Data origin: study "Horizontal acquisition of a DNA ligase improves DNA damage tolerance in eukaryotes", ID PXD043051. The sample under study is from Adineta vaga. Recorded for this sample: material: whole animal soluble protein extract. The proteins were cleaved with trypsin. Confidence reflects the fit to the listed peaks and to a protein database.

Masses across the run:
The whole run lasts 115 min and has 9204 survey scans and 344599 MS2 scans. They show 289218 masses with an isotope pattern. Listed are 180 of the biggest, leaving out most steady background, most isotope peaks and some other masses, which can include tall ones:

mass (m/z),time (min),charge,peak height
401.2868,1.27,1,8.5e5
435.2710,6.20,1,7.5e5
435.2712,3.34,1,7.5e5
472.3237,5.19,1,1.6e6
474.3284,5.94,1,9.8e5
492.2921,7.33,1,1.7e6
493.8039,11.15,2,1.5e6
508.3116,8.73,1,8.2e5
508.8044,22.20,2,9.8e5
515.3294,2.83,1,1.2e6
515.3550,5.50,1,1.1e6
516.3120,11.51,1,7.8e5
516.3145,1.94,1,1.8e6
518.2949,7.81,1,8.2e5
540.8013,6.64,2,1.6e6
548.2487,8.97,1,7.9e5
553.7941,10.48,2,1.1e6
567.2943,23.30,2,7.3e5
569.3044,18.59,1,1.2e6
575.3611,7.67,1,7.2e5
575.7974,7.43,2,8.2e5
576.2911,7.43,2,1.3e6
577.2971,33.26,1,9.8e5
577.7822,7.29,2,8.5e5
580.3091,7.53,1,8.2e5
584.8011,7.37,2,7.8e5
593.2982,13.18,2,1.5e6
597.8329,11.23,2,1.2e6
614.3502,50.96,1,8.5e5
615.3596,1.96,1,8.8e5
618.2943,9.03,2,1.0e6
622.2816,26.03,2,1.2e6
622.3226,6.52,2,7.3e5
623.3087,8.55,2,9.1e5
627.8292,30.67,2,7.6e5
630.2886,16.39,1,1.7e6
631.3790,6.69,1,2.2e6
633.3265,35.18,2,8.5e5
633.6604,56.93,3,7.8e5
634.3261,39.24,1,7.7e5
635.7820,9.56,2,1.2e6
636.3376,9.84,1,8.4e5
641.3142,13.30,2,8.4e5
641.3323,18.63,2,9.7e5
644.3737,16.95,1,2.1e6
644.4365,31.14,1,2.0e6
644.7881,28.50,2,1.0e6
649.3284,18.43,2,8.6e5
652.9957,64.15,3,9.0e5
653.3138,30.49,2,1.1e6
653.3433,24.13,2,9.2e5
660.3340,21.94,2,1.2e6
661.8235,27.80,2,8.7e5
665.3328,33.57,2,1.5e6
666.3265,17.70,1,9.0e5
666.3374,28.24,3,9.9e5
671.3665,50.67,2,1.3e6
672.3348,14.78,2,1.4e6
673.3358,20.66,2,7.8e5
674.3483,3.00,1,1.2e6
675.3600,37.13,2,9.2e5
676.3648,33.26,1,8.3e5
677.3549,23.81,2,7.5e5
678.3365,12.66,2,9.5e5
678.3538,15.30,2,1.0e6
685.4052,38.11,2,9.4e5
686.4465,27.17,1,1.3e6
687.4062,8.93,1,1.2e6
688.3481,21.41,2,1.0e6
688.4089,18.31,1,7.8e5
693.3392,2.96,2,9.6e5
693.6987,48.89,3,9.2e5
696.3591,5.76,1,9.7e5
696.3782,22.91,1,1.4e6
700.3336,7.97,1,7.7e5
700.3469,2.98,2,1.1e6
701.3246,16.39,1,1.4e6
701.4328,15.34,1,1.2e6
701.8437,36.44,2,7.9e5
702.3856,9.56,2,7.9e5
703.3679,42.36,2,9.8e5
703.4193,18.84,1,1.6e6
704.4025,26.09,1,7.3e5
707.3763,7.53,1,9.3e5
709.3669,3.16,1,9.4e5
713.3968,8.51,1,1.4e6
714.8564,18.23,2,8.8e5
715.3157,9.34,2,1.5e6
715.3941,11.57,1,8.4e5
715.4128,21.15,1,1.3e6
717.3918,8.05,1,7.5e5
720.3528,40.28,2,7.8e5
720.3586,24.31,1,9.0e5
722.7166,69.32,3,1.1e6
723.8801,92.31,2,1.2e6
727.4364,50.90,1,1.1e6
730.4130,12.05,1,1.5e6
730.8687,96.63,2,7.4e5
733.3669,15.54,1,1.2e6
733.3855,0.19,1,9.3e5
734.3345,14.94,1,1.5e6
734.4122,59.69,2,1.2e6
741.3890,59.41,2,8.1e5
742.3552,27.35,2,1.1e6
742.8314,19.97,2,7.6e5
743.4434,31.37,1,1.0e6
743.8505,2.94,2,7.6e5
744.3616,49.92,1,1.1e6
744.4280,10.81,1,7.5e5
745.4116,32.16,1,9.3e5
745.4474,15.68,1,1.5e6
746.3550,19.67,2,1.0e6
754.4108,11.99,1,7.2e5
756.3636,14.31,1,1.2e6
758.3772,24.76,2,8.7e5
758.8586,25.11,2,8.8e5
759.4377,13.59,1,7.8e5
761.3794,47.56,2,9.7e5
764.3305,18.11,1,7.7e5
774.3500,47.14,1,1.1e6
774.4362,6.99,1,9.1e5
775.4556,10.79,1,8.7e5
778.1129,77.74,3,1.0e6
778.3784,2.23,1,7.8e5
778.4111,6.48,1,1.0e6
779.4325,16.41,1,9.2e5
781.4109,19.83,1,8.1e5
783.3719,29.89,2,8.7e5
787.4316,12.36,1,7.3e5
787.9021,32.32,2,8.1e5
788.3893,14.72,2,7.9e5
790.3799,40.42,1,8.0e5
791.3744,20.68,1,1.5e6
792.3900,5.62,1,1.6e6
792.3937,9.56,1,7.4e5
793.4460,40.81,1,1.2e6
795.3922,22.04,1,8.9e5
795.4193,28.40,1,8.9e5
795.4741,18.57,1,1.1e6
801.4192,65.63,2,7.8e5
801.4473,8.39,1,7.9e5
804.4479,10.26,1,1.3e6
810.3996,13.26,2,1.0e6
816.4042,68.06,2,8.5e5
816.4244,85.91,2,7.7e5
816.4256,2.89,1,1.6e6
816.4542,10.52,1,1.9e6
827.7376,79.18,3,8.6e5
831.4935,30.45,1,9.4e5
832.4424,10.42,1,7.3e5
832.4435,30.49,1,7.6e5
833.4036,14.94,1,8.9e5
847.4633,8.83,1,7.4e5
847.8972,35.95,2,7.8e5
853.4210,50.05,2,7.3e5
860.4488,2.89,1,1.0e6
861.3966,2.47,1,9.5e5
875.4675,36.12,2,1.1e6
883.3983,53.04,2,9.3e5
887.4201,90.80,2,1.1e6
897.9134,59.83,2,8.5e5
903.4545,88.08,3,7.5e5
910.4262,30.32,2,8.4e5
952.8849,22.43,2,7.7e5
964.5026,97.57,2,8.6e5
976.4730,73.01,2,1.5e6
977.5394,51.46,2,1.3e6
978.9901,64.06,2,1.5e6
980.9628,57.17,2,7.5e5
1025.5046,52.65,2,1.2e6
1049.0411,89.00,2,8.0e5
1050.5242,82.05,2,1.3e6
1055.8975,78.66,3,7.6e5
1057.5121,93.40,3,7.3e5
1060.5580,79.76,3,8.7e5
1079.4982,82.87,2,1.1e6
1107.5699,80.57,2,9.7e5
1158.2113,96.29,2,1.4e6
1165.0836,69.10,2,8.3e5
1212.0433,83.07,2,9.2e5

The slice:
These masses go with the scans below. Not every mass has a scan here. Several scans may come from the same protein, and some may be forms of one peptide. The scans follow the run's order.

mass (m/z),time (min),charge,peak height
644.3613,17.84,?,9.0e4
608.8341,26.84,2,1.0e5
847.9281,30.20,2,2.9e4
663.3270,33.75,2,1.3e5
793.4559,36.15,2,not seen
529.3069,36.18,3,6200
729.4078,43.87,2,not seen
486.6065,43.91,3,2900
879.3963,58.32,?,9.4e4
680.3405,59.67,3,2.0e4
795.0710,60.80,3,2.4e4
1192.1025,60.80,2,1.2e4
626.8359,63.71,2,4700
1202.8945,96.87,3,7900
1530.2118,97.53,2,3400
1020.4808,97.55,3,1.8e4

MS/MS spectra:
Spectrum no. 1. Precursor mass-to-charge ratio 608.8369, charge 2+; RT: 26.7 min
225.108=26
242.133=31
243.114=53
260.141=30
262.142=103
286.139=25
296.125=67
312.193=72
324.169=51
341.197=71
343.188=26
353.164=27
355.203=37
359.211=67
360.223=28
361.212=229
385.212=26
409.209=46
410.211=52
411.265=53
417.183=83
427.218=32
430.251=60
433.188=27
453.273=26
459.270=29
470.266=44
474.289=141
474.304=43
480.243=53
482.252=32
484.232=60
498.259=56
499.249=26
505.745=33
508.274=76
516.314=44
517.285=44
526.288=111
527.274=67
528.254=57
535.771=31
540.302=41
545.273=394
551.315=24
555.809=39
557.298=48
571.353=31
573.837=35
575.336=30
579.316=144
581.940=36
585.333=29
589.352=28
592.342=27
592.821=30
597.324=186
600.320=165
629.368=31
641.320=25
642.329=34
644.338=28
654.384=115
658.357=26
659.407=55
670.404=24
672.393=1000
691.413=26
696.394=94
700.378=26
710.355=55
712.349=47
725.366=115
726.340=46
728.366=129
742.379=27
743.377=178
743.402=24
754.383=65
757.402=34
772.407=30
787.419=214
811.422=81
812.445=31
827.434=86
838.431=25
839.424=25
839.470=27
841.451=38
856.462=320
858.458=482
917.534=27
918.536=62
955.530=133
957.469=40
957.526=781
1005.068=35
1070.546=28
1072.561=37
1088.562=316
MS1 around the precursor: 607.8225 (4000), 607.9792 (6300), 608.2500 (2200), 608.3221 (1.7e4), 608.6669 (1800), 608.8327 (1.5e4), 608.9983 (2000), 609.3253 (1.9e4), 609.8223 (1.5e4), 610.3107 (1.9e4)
Explained peaks: 672.393 -> y(6), 957.526 -> y(9), 858.458 -> y(8), 545.273 -> b(5), 856.462 -> b(8), 1088.562 -> y(10), 361.212 -> y(3), 787.419 -> y(7), 743.377 -> b(7), 600.320 -> precursor-NH3(2+), 474.289 -> y(4), 955.530 -> b(9), 725.366 -> b(7)-H2O, 654.384 -> y(6)-H2O, 526.288 -> PTLVD internal, 262.142 -> y(2), 417.183 -> MVAD internal, 312.193 -> PTL internal, 341.197 -> b(3)-H2O, 527.274 -> b(5)-H2O, 359.211 -> b(3), 430.251 -> b(4), 528.254 -> b(5)-NH3, 243.114 -> b(2)-NH3, 726.340 -> b(7)-NH3, 470.266 -> y(9)-H2O(2+), 642.329 -> b(6), 427.218 -> DPTL internal, 242.133 -> b(2)-H2O, 535.771 -> b(10)(2+), 260.141 -> b(2), 575.336 -> y(5), 1070.546 -> b(10), 385.212 -> y(7)-H2O(2+), 286.139 -> VAD internal, 839.424 -> b(8)-NH3
First choice: KMVADPTLVDK
Estimated probability: 99%

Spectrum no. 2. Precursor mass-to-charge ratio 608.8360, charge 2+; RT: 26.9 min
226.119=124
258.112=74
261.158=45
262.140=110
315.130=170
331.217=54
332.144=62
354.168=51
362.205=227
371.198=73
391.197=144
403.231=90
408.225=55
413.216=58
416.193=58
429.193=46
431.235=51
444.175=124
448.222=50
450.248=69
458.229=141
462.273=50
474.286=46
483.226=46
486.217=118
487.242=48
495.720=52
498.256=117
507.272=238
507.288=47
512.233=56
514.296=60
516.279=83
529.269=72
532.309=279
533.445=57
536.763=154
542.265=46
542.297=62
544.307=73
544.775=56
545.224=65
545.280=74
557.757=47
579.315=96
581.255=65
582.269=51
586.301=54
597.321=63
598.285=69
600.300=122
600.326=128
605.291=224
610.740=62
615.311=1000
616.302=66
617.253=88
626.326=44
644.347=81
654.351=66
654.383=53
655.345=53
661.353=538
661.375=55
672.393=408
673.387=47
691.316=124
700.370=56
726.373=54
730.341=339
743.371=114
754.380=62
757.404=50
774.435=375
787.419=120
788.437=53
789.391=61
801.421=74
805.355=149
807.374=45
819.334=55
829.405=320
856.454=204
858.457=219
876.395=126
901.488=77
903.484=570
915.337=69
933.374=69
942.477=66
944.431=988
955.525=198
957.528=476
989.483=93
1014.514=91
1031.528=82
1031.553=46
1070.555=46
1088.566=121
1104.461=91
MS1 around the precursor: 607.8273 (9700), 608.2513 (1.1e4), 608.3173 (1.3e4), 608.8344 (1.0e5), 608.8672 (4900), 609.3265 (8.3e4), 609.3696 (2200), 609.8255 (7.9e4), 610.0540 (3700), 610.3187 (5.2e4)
Same precursor as scan 1 and at about the same time. Shared peaks include scan 1's b(10), y(2), y(4), y(6), y(7), y(8), y(9) and y(10).
Explained peaks: 957.528 -> y(9), 672.393 -> y(6), 858.457 -> y(8), 856.454 -> b(8), 955.525 -> b(9), 600.326 -> precursor-NH3(2+), 1088.566 -> y(10), 787.419 -> y(7), 743.371 -> b(7), 262.140 -> y(2), 545.280 -> b(5), 413.216 -> b(4)-NH3, 331.217 -> a(3), 654.383 -> y(6)-H2O, 474.286 -> y(4), 1070.555 -> b(10)
First choice: KMVADPTLVDK
Estimated probability: 99%

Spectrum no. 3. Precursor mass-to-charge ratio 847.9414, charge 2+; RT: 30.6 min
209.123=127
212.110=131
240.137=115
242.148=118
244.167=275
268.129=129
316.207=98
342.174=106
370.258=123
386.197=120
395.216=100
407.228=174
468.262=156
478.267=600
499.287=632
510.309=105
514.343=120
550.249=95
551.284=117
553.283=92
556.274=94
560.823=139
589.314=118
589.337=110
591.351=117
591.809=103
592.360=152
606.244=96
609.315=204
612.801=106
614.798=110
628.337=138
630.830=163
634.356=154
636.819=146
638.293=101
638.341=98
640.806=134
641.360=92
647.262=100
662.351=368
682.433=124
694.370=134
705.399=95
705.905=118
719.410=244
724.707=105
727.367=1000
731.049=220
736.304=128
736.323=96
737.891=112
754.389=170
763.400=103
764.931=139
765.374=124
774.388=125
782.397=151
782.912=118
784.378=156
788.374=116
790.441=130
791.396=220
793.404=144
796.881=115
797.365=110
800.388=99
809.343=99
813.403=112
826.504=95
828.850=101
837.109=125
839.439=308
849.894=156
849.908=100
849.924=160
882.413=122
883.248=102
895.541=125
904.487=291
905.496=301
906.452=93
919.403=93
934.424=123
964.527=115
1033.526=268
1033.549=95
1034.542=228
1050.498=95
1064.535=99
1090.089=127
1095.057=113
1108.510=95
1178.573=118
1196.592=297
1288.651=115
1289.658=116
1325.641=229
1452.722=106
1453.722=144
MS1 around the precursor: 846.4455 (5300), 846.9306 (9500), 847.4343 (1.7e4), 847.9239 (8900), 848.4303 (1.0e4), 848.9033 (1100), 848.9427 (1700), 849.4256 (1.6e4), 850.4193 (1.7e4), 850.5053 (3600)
Explained peaks: 727.367 -> y(12)(2+), 499.287 -> b(4), 478.267 -> y(4), 662.351 -> b(5), 839.439 -> precursor-NH3(2+), 905.496 -> y(8) isotope, 1196.592 -> y(10), 904.487 -> y(8), 244.167 -> y(2), 1033.526 -> y(9), 719.410 -> y(6), 1325.641 -> y(11), 791.396 -> b(6), 609.315 -> b(10)(2+), 407.228 -> y(3), 634.356 -> a(5), 782.397 -> y(13)-H2O(2+), 1453.722 -> y(12), 790.441 -> y(7), 242.148 -> b(2), 1178.573 -> y(10)-H2O, 591.351 -> y(5), 1289.658 -> b(11) isotope, 1288.651 -> b(11), 763.400 -> a(6), 550.249 -> KEYE internal
First choice: LQKEYENAQIAYPK
Estimated probability: 99%

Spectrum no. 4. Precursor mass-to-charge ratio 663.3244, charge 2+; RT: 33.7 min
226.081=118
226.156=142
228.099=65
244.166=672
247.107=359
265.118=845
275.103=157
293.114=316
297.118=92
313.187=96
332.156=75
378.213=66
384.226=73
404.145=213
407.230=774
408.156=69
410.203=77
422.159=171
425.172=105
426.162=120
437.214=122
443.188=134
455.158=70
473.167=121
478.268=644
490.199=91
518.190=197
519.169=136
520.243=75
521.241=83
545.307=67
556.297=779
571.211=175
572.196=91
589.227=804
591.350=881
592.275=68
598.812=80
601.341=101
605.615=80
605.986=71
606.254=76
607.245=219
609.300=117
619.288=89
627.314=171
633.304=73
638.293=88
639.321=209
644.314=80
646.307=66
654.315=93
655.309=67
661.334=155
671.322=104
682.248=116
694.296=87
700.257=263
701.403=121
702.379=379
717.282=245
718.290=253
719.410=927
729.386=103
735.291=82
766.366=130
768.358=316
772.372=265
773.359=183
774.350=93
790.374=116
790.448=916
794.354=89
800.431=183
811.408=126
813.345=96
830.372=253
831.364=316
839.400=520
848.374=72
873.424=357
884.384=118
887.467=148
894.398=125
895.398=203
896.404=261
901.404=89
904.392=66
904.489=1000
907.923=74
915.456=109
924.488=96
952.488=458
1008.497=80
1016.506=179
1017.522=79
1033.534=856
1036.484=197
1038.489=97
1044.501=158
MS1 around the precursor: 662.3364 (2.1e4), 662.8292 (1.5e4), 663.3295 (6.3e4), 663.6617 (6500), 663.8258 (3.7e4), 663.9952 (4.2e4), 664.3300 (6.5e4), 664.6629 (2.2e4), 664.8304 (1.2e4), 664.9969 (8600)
Compared with scan 3, this peptide measures about 369.23 Da lighter. The peaks in common include scan 3's y(2), y(3), y(4), y(5), y(6), y(7), y(8) and y(9). Shifted by that mass: that scan's b(5) to 293.114 (b(2) here), b(6) to 422.159 (b(3) here).
Explained peaks: 904.489 -> y(8), 719.410 -> y(6), 790.448 -> y(7), 591.350 -> y(5), 1033.534 -> y(9), 265.118 -> a(2), 589.227 -> b(5)-H2O, 407.230 -> y(3), 244.166 -> y(2), 478.268 -> y(4), 702.379 -> y(6)-NH3, 293.114 -> b(2), 831.364 -> b(7)-NH3, 830.372 -> b(7)-H2O, 717.282 -> b(6)-H2O, 607.245 -> b(5), 404.145 -> b(3)-H2O, 518.190 -> b(4)-H2O, 1016.506 -> y(9)-NH3, 422.159 -> b(3), 275.103 -> b(2)-H2O, 887.467 -> y(8)-NH3, 226.156 -> y(2)-H2O, 519.169 -> b(4)-NH3, 443.188 -> ENAQ internal, 313.187 -> AQI internal, 654.315 -> precursor-H2O(2+), 901.404 -> b(8)-H2O, 735.291 -> b(6), 384.226 -> AQIA internal, 848.374 -> b(7)
First choice: EYENAQIAYPK
Estimated probability: 99%

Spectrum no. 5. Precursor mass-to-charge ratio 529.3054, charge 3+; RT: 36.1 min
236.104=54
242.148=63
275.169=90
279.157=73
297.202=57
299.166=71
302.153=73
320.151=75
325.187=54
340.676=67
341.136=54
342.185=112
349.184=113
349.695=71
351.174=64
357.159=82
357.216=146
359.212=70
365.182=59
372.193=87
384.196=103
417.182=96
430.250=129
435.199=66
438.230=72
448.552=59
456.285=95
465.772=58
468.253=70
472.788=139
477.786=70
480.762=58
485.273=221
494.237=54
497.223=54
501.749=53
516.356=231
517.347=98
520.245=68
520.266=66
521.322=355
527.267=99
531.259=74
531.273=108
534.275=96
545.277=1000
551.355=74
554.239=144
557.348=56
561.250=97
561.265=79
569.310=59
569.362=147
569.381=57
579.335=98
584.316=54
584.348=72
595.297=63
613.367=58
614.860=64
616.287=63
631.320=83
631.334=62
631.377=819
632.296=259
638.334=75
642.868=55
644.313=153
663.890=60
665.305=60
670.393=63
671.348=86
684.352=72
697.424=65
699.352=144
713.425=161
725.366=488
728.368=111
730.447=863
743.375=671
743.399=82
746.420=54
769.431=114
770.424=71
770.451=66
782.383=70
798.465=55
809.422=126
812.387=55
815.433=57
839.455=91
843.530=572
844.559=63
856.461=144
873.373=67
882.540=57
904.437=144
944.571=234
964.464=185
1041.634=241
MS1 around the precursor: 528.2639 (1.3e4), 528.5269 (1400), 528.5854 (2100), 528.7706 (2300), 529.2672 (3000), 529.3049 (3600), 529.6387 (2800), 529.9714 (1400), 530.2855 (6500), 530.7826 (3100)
Against scan 1, this peptide measures about 369.24 Da heavier. Shared peaks include that scan's b(3), b(4), b(5), b(7) and b(8). Moved by the same mass: scan 1's y(2) to 631.377 (y(5) here), y(3) to 730.447 (y(6) here), y(4) to 843.530 (y(7) here), y(5) to 944.571 (y(8) here), y(6) to 1041.634 (y(9) here).
Explained peaks: 545.277 -> b(5), 730.447 -> y(6), 631.377 -> y(5), 743.375 -> b(7), 843.530 -> y(7), 725.366 -> b(7)-H2O, 521.322 -> y(9)(2+), 1041.634 -> y(9), 944.571 -> y(8), 516.356 -> y(4), 485.273 -> DKLQ internal, 713.425 -> y(6)-NH3, 357.216 -> y(6)-NH3(2+), 856.461 -> b(8), 472.788 -> y(8)(2+), 430.250 -> b(4), 342.185 -> b(3)-NH3, 527.267 -> b(5)-H2O, 417.182 -> MVAD internal, 456.285 -> LVDK internal, 275.169 -> y(2), 372.193 -> b(7)(2+), 302.153 -> MVA internal, 359.212 -> b(3), 242.148 -> LQ internal, 663.890 -> y(12)(2+), 613.367 -> y(5)-H2O
First choice: KMVADPTLVDKLQK
Estimated probability: 99%

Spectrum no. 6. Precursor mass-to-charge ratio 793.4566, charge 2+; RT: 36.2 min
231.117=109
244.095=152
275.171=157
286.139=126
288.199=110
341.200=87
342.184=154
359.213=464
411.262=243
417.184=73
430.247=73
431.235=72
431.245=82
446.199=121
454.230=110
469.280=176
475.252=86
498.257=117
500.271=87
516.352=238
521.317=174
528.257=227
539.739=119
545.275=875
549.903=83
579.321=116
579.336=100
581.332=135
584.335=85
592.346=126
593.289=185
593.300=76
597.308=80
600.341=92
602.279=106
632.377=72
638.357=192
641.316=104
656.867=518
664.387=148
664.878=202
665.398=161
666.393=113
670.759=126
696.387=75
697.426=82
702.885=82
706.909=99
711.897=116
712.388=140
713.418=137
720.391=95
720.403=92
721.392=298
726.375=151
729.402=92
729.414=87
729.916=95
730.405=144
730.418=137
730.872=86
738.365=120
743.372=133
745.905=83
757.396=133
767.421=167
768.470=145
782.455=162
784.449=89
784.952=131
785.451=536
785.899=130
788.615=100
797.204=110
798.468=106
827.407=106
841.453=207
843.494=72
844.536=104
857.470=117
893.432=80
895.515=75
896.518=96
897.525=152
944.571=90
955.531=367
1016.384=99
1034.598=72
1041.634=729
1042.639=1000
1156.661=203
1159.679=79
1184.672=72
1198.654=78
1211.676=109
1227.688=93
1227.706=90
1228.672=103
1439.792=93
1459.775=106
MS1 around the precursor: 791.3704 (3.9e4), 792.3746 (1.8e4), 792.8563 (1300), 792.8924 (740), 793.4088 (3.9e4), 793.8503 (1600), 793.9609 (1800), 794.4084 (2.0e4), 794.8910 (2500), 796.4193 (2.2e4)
The same neutral mass as scan 5, at another charge and at about the same time. Shared peaks include scan 5's b(4), b(5), b(7), y(2), y(4), y(8), y(9) and y(9)(2+).
Explained peaks: 545.275 -> b(5), 1041.634 -> y(9), 359.213 -> b(3), 955.531 -> b(9), 411.262 -> PTLV internal, 516.352 -> y(4), 528.257 -> b(5)-NH3, 1156.661 -> y(10), 521.317 -> y(9)(2+), 275.171 -> y(2), 342.184 -> b(3)-NH3, 713.418 -> y(6)-NH3, 743.372 -> b(7), 784.952 -> precursor-NH3(2+), 286.139 -> VAD internal, 711.897 -> b(13)-NH3(2+), 1227.688 -> y(11), 1439.792 -> b(13), 720.403 -> b(13)(2+), 729.402 -> y(13)(2+), 944.571 -> y(8), 784.449 -> precursor-H2O(2+), 341.200 -> b(3)-H2O, 1198.654 -> b(11), 430.247 -> b(4)
First choice: KMVADPTLVDKLQK
Estimated probability: 99%

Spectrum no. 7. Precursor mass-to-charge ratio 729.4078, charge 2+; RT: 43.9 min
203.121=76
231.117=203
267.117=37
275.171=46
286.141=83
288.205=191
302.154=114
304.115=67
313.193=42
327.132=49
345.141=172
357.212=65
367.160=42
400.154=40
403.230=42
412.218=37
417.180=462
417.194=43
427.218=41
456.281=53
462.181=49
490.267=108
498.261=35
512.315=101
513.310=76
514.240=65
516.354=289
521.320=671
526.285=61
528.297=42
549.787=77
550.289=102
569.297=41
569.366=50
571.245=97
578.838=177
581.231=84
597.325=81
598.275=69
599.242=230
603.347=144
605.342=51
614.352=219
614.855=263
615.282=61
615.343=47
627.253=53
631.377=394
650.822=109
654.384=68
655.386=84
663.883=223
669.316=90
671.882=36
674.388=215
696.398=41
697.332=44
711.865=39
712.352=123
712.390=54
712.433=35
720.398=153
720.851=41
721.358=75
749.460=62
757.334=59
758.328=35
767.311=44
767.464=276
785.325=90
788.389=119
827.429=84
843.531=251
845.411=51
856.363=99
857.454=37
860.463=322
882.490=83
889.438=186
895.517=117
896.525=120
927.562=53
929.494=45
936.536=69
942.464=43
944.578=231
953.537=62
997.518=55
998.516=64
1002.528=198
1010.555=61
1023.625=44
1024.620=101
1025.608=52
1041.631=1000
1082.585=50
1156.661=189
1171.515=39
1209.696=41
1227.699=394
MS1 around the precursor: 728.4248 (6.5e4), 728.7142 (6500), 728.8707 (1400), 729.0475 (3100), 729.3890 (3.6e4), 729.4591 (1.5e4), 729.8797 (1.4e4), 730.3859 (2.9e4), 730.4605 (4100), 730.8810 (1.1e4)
Compared with scan 5, the neutral mass is about 128.09 Da lighter. Recurring here: scan 5's y(2), y(4), y(5), y(7), y(8), y(9), y(9)(2+) and y(12)(2+). Shifted by that mass: that scan's b(3) to 231.117 (b(2) here), b(4) to 302.154 (b(3) here), b(5) to 417.180 (b(4) here), b(7) to 615.282 (b(6) here).
Explained peaks: 1041.631 -> y(9), 521.320 -> y(9)(2+), 417.180 -> b(4), 631.377 -> y(5), 1227.699 -> y(11), 516.354 -> y(4), 614.855 -> y(11)(2+) isotope, 843.531 -> y(7), 944.578 -> y(8), 663.883 -> y(12)(2+), 614.352 -> y(11)(2+), 231.117 -> b(2), 1156.661 -> y(10), 578.838 -> y(10)(2+), 720.398 -> precursor-H2O(2+), 302.154 -> b(3), 512.315 -> y(9)-H2O(2+), 827.429 -> b(8), 286.141 -> VAD internal, 203.121 -> a(2), 654.384 -> PTLVDK internal, 357.212 -> y(6)-NH3(2+), 514.240 -> b(5), 526.285 -> PTLVD internal, 615.282 -> b(6), 456.281 -> LVDK internal, 927.562 -> y(8)-NH3, 605.342 -> y(11)-H2O(2+), 275.171 -> y(2), 1023.625 -> y(9)-H2O, 942.464 -> b(9), 427.218 -> DPTL internal, 1209.696 -> y(11)-H2O, 712.433 -> y(6)-H2O
First choice: MVADPTLVDKLQK
Estimated probability: 99%

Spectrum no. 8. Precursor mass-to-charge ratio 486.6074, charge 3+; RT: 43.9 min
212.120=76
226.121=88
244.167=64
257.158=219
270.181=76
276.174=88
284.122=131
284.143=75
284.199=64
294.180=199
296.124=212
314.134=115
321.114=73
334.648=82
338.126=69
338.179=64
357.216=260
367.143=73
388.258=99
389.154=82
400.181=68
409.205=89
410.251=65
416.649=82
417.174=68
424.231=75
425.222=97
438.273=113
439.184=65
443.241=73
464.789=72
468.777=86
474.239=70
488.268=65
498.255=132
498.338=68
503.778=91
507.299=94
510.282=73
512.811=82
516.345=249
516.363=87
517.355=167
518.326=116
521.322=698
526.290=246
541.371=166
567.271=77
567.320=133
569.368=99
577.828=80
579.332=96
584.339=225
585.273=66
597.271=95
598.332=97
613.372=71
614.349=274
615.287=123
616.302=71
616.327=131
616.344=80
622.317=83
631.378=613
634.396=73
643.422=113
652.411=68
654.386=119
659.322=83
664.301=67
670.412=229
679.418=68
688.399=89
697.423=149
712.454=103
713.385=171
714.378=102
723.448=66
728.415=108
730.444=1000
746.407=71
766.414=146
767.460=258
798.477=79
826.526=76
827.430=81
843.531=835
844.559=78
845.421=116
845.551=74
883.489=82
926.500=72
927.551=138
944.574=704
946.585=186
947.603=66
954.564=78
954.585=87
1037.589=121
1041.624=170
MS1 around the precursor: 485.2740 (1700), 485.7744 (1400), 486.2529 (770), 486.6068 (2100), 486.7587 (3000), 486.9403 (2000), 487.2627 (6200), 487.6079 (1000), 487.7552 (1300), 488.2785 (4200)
The same neutral mass as scan 7, at another charge and at about the same time. Shared peaks include scan 7's b(8), y(4), y(5), y(7), y(8), y(9), y(9)(2+) and y(11)(2+).
Explained peaks: 730.444 -> y(6), 843.531 -> y(7), 944.574 -> y(8), 521.322 -> y(9)(2+), 631.378 -> y(5), 614.349 -> y(11)(2+), 357.216 -> y(6)-NH3(2+), 516.345 -> y(4), 257.158 -> y(2)-H2O, 296.124 -> DPT-H2O internal, 1041.624 -> y(9), 927.551 -> y(8)-NH3, 284.122 -> ADP internal, 615.287 -> b(6), 314.134 -> DPT internal, 388.258 -> y(3), 597.271 -> b(6)-H2O, 512.811 -> y(9)-NH3(2+), 827.430 -> b(8), 284.143 -> b(3)-H2O, 613.372 -> y(5)-H2O, 498.338 -> y(4)-H2O, 417.174 -> b(4)
First choice: MVADPTLVDKLQK
Estimated probability: 99%

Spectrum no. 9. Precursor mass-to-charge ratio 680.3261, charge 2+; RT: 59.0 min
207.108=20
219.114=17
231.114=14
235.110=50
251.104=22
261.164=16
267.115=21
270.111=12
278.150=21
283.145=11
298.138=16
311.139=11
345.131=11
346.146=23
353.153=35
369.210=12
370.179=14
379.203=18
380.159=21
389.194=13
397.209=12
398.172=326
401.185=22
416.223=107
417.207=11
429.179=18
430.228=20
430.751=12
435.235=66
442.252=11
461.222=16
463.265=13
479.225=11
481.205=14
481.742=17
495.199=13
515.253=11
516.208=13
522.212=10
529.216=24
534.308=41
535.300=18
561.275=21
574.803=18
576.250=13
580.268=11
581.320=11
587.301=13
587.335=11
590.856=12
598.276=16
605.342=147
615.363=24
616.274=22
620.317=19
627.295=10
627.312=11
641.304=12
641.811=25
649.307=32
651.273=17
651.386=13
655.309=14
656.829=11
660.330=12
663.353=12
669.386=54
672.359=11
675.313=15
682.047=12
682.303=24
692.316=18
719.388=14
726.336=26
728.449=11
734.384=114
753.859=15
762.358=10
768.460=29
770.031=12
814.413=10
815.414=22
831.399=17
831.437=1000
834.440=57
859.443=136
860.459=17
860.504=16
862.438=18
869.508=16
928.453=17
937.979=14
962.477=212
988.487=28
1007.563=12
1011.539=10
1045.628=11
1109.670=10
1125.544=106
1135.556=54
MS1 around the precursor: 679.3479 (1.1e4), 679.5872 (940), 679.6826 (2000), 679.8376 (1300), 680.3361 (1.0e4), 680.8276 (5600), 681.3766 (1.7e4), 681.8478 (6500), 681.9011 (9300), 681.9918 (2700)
Explained peaks: 831.437 -> y(7), 398.172 -> b(3), 962.477 -> y(8), 605.342 -> y(5), 734.384 -> y(6), 416.223 -> y(7)(2+), 1125.544 -> y(9), 435.235 -> y(3), 235.110 -> b(2), 534.308 -> y(4), 529.216 -> b(4), 380.159 -> b(3)-H2O, 429.179 -> MPEA internal, 481.742 -> y(8)(2+), 298.138 -> PEA internal, 370.179 -> a(3), 397.209 -> PEAV internal, 283.145 -> FY-CO internal, 311.139 -> FY internal, 814.413 -> y(7)-NH3
First choice: SFYMPEAVYPR
Estimated probability: 99%

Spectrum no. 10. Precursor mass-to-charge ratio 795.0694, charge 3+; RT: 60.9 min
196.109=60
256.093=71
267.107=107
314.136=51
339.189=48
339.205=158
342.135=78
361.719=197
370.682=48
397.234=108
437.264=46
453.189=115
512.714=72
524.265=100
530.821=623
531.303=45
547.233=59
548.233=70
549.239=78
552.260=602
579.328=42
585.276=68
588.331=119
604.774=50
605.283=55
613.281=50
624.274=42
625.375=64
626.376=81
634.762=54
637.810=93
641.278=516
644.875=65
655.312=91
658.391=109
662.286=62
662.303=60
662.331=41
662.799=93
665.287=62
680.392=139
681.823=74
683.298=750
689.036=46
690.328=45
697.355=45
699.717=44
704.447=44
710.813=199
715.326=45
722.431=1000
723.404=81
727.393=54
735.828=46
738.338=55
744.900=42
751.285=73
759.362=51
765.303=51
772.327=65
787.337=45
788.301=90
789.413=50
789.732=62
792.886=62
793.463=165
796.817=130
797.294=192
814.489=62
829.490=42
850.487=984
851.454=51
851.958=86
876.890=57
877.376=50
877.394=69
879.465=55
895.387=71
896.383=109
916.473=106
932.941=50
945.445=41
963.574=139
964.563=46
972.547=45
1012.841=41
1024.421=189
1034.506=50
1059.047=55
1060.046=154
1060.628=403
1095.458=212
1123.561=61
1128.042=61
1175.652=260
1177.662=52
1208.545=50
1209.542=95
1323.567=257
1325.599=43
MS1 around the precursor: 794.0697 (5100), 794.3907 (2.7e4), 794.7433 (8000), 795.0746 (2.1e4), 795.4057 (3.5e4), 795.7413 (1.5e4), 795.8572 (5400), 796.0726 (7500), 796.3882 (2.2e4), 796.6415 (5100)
Explained peaks: 722.431 -> y(6), 850.487 -> y(8), 683.298 -> b(5), 530.821 -> y(10)(2+), 552.260 -> b(4), 641.278 -> PDEALD internal, 1060.628 -> y(10), 1175.652 -> y(11), 1323.567 -> b(11), 1095.458 -> b(9), 710.813 -> b(12)(2+), 361.719 -> y(6)(2+), 1024.421 -> b(8), 793.463 -> y(7), 339.205 -> PIGA internal, 680.392 -> y(13)(2+), 963.574 -> y(9), 588.331 -> y(11)(2+), 453.189 -> b(3), 397.234 -> y(7)(2+), 267.107 -> b(2), 916.473 -> y(17)(2+), 524.265 -> a(4), 512.714 -> b(8)(2+), 895.387 -> b(7), 548.233 -> b(9)(2+), 644.875 -> y(12)(2+), 625.375 -> y(5), 662.286 -> b(11)(2+), 665.287 -> b(5)-H2O, 1123.561 -> y(20)(2+), 1059.047 -> y(19)(2+), 877.376 -> b(7)-H2O, 604.774 -> b(10)(2+), 1208.545 -> b(10), 579.328 -> y(11)-H2O(2+)
First choice: HEWVMPDEALDPIGAPPRPQK
Estimated probability: 99%

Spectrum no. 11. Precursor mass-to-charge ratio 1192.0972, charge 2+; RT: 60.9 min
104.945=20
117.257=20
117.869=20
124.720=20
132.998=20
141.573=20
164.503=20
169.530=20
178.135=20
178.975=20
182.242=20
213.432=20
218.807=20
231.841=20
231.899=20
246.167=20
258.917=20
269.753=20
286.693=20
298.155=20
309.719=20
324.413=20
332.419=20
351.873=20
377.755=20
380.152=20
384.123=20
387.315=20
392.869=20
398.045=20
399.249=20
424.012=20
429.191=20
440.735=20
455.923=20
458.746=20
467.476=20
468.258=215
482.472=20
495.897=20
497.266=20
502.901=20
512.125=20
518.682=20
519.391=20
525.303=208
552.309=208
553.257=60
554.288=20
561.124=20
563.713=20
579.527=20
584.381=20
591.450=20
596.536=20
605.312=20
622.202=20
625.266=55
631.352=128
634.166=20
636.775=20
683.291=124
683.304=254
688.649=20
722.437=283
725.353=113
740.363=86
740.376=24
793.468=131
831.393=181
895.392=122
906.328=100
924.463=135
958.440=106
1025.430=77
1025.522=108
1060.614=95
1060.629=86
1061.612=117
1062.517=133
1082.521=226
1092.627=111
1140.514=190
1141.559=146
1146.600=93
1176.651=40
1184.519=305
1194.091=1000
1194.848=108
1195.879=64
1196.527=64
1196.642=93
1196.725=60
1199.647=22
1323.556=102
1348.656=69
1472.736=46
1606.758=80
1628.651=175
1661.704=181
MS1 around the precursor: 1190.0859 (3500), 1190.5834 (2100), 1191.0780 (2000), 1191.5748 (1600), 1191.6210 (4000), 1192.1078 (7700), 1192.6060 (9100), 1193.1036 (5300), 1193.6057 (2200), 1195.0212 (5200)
The same neutral mass as scan 10, at another charge and at about the same time. The peaks in common include scan 10's b(5), b(7), b(11), y(6), y(7) and y(10).
Explained peaks: 722.437 -> y(6), 831.393 -> b(15)(2+), 793.468 -> y(7), 683.291 -> b(5), 895.392 -> b(7), 1323.556 -> b(11), 1060.629 -> y(10)
First choice: HEWVMPDEALDPIGAPPRPQK
Estimated probability: 90%

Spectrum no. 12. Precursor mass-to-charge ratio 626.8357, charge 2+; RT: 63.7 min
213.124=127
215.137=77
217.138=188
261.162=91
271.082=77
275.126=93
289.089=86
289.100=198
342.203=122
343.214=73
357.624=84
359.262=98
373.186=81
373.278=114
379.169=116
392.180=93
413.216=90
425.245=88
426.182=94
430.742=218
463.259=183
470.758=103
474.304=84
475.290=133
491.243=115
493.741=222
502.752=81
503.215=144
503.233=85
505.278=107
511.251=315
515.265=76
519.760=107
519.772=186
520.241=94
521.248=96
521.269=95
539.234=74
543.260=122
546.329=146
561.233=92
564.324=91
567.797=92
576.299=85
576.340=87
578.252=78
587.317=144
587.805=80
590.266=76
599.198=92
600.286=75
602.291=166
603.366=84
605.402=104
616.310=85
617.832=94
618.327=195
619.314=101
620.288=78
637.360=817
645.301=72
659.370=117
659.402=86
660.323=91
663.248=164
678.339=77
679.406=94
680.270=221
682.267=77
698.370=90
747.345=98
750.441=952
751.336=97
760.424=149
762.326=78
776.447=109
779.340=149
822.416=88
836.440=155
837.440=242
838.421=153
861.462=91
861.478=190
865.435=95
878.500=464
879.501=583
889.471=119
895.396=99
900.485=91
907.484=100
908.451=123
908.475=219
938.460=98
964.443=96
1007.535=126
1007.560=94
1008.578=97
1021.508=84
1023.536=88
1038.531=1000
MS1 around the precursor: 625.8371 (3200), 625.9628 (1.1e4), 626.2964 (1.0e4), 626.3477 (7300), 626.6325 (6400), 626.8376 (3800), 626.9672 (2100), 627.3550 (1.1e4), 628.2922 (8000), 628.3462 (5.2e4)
Explained peaks: 1038.531 -> y(8), 750.441 -> y(6), 637.360 -> y(5), 878.500 -> y(7), 511.251 -> y(8)-NH3(2+), 430.742 -> y(7)-H2O(2+), 618.327 -> precursor-NH3(2+), 861.478 -> y(7)-NH3, 519.772 -> y(8)(2+), 359.262 -> y(3), 520.241 -> QLYD internal, 617.832 -> precursor-H2O(2+), 392.180 -> LYD internal, 567.797 -> y(9)-NH3(2+), 503.233 -> b(4), 576.299 -> y(9)(2+), 616.310 -> b(5), 1021.508 -> y(8)-NH3, 215.137 -> b(2), 515.265 -> LC[+57.0215]QL internal
First choice: TLC[+57.0215]QLYDVLK
Estimated probability: 99%

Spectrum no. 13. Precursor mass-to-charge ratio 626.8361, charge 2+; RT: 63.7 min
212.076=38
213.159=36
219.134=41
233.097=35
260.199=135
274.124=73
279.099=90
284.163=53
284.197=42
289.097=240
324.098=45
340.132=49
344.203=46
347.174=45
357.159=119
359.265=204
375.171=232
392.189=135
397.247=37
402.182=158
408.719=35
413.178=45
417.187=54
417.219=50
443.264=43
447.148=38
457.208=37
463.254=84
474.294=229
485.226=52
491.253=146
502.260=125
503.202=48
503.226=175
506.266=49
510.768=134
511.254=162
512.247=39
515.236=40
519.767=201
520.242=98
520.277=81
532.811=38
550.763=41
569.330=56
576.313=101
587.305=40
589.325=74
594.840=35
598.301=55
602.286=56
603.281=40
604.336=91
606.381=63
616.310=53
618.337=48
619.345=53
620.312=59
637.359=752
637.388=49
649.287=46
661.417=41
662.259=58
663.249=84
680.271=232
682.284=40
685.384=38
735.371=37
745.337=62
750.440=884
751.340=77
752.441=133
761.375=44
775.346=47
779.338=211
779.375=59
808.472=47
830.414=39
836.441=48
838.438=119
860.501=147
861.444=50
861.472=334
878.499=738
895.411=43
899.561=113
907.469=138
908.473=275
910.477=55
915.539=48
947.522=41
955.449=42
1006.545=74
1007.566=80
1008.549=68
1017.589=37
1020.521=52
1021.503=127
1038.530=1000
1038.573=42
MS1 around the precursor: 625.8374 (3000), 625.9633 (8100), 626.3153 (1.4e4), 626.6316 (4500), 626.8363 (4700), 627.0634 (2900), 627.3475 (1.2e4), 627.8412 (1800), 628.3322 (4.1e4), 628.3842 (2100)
The same precursor as scan 12 and at about the same time. Shared peaks include scan 12's b(5), y(3), y(5), y(6), y(7), y(8), y(8)(2+) and y(9)(2+).
Explained peaks: 1038.530 -> y(8), 750.440 -> y(6), 637.359 -> y(5), 878.499 -> y(7), 861.472 -> y(7)-NH3, 289.097 -> C[+57.0215]Q internal, 375.171 -> b(3), 474.294 -> y(4), 359.265 -> y(3), 519.767 -> y(8)(2+), 503.226 -> b(4), 511.254 -> y(8)-NH3(2+), 402.182 -> LC[+57.0215]Q internal, 860.501 -> y(7)-H2O, 491.253 -> LYDV internal, 260.199 -> y(2), 510.768 -> y(8)-H2O(2+), 1021.503 -> y(8)-NH3, 357.159 -> b(3)-H2O, 576.313 -> y(9)(2+), 520.242 -> QLYD internal, 279.099 -> YD internal, 274.124 -> LC[+57.0215] internal, 779.375 -> b(6), 598.301 -> b(5)-H2O, 616.310 -> b(5), 619.345 -> y(5)-H2O, 485.226 -> b(4)-H2O, 1020.521 -> y(8)-H2O, 347.174 -> a(3), 761.375 -> b(6)-H2O, 213.159 -> VL internal
First choice: TLC[+57.0215]QLYDVLK
Estimated probability: 99%

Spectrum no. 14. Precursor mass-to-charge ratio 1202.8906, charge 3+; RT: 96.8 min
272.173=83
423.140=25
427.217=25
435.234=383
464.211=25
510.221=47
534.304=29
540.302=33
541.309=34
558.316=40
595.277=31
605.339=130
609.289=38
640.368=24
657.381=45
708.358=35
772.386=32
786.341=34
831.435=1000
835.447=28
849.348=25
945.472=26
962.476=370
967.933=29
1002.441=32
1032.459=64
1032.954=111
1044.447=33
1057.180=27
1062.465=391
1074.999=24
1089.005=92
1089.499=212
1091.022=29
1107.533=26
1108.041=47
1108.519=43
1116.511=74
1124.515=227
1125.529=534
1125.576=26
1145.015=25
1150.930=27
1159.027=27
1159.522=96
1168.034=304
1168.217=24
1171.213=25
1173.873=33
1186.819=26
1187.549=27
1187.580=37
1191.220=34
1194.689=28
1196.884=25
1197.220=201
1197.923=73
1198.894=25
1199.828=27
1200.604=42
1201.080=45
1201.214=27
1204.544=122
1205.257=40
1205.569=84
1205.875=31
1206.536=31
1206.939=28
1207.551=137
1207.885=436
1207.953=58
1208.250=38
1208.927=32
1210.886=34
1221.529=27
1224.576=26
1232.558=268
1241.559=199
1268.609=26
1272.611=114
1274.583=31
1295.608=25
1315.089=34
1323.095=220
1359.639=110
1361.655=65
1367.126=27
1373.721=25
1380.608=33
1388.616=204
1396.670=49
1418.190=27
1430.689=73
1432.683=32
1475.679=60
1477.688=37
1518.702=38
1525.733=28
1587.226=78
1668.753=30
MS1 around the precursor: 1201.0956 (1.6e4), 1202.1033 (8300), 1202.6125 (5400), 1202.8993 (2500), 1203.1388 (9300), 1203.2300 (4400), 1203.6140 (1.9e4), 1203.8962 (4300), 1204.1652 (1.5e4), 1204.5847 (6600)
Compared with scan 9, this peptide measures about 2247.01 Da heavier. Shared peaks include that scan's y(3), y(4), y(5), y(7), y(8) and y(9).
Explained peaks: 831.435 -> y(7), 1125.529 -> y(9), 1062.465 -> b(8), 435.234 -> y(3), 962.476 -> y(8), 1168.034 -> b(20)(2+), 1232.558 -> b(21)-H2O(2+), 1124.515 -> b(19)(2+), 1323.095 -> b(22)(2+), 1089.499 -> b(18)(2+) isotope, 1388.616 -> b(23)(2+), 1197.220 -> precursor-NH3(3+), 1241.559 -> b(21)(2+), 605.339 -> y(5), 1272.611 -> y(10), 1032.954 -> b(17)(2+) isotope, 1359.639 -> y(11), 1159.522 -> b(9), 1089.005 -> b(18)(2+), 272.173 -> y(2), 1430.689 -> y(12), 1032.459 -> b(17)(2+), 510.221 -> PPADE internal, 1108.519 -> y(9)-NH3, 609.289 -> PPADEV internal, 786.341 -> b(13)(2+), 1044.447 -> b(8)-H2O, 772.386 -> y(13)(2+), 534.304 -> y(4), 967.933 -> b(16)(2+), 1525.733 -> y(13)-H2O, 1159.027 -> b(20)-H2O(2+), 1107.533 -> y(9)-H2O, 1224.576 -> y(21)(2+), 1196.884 -> precursor-H2O(3+), 849.348 -> b(6)
First choice: EFDRWDNVPPADEVTYELASFYMPEAVYPR
Estimated probability: 99%

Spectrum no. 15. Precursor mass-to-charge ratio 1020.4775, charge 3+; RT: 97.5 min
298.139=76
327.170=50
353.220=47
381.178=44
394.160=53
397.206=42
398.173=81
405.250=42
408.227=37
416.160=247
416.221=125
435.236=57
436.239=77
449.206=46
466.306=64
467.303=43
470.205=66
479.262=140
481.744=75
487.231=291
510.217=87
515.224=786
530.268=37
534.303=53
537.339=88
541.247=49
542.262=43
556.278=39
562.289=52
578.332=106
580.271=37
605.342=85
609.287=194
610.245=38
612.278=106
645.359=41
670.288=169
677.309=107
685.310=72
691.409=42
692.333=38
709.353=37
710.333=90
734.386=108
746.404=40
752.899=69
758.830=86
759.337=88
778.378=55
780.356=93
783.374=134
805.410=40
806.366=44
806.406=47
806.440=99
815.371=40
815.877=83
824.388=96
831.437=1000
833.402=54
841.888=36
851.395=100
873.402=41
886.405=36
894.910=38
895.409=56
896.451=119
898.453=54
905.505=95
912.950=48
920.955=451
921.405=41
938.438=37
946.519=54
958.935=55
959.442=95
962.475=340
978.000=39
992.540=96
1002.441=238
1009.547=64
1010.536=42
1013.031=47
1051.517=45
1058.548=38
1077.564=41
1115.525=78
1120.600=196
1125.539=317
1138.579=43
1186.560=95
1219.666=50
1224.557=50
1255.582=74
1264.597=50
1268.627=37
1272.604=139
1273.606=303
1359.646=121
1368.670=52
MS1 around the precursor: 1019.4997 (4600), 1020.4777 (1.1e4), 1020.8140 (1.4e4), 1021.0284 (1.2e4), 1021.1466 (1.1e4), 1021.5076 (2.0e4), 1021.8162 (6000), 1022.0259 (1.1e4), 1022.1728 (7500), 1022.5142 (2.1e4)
Compared with scan 14, the neutral mass is about 547.24 Da lighter. The peaks in common include scan 14's y(3), y(4), y(5), y(7), y(8), y(9), y(10) and y(11). Shifted by that mass: scan 14's b(8) to 515.224 (b(4) here), b(9) to 612.278 (b(5) here).
Explained peaks: 831.437 -> y(7), 515.224 -> b(4), 962.475 -> y(8), 1125.539 -> y(9), 487.231 -> a(4), 416.160 -> b(3), 609.287 -> PPADEV internal, 1272.604 -> y(10), 416.221 -> y(7)(2+), 1359.646 -> y(11), 734.386 -> y(6), 612.278 -> b(5), 510.217 -> PPADE internal, 605.342 -> y(5), 398.173 -> SFY internal, 298.139 -> PEA internal, 481.744 -> y(8)(2+), 1255.582 -> y(10)-NH3, 435.236 -> y(3), 534.303 -> y(4), 394.160 -> TYE internal, 1224.557 -> b(11), 1264.597 -> y(22)-NH3(2+), 381.178 -> PPAD internal, 397.206 -> PEAV internal, 408.227 -> NVPP internal
First choice: WDNVPPADEVTYELASFYMPEAVYPR
Estimated probability: 99%

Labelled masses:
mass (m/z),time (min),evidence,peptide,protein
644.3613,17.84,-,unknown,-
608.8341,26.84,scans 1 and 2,KMVADPTLVDK,"ATP synthase subunit d, mitochondrial (A0A813RD38)"
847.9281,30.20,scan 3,LQKEYENAQIAYPK,"ATP synthase subunit d, mitochondrial (A0A813RD38)"
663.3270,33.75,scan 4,EYENAQIAYPK,"ATP synthase subunit d, mitochondrial (A0A813RD38)"
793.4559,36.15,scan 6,KMVADPTLVDKLQK,"ATP synthase subunit d, mitochondrial (A0A813RD38)"
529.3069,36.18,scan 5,KMVADPTLVDKLQK,"ATP synthase subunit d, mitochondrial (A0A813RD38)"
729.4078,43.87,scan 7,MVADPTLVDKLQK,"ATP synthase subunit d, mitochondrial (A0A813RD38)"
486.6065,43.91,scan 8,MVADPTLVDKLQK,"ATP synthase subunit d, mitochondrial (A0A813RD38)"
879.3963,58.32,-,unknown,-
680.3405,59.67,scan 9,SFYMPEAVYPR,"a variant or close relative of ATP synthase subunit d, mitochondrial (A0A813RD38)"
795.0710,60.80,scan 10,HEWVMPDEALDPIGAPPRPQK,"a variant or close relative of ATP synthase subunit d, mitochondrial (A0A813RD38)"
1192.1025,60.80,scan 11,HEWVMPDEALDPIGAPPRPQK,"a variant or close relative of ATP synthase subunit d, mitochondrial (A0A813RD38)"
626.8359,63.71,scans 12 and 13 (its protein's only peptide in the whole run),TLC[+57.0215]QLYDVLK,RING-type domain-containing protein (A0A814VTY1) (rests on one peptide)
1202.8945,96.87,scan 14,EFDRWDNVPPADEVTYELASFYMPEAVYPR,"a variant or close relative of ATP synthase subunit d, mitochondrial (A0A813RD38)"
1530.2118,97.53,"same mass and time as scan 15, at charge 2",WDNVPPADEVTYELASFYMPEAVYPR,"a variant or close relative of ATP synthase subunit d, mitochondrial (A0A813RD38)"
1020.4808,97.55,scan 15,WDNVPPADEVTYELASFYMPEAVYPR,"a variant or close relative of ATP synthase subunit d, mitochondrial (A0A813RD38)"

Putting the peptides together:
- Scans 1, 2, 3, 4, 5, 6, 7, 8, 9, 10, 11, 14 and 15: 9 peptides of ATP synthase subunit d, mitochondrial (BJG266_LOCUS33113, A0A813RD38, Adineta steineri) or of its close relatives.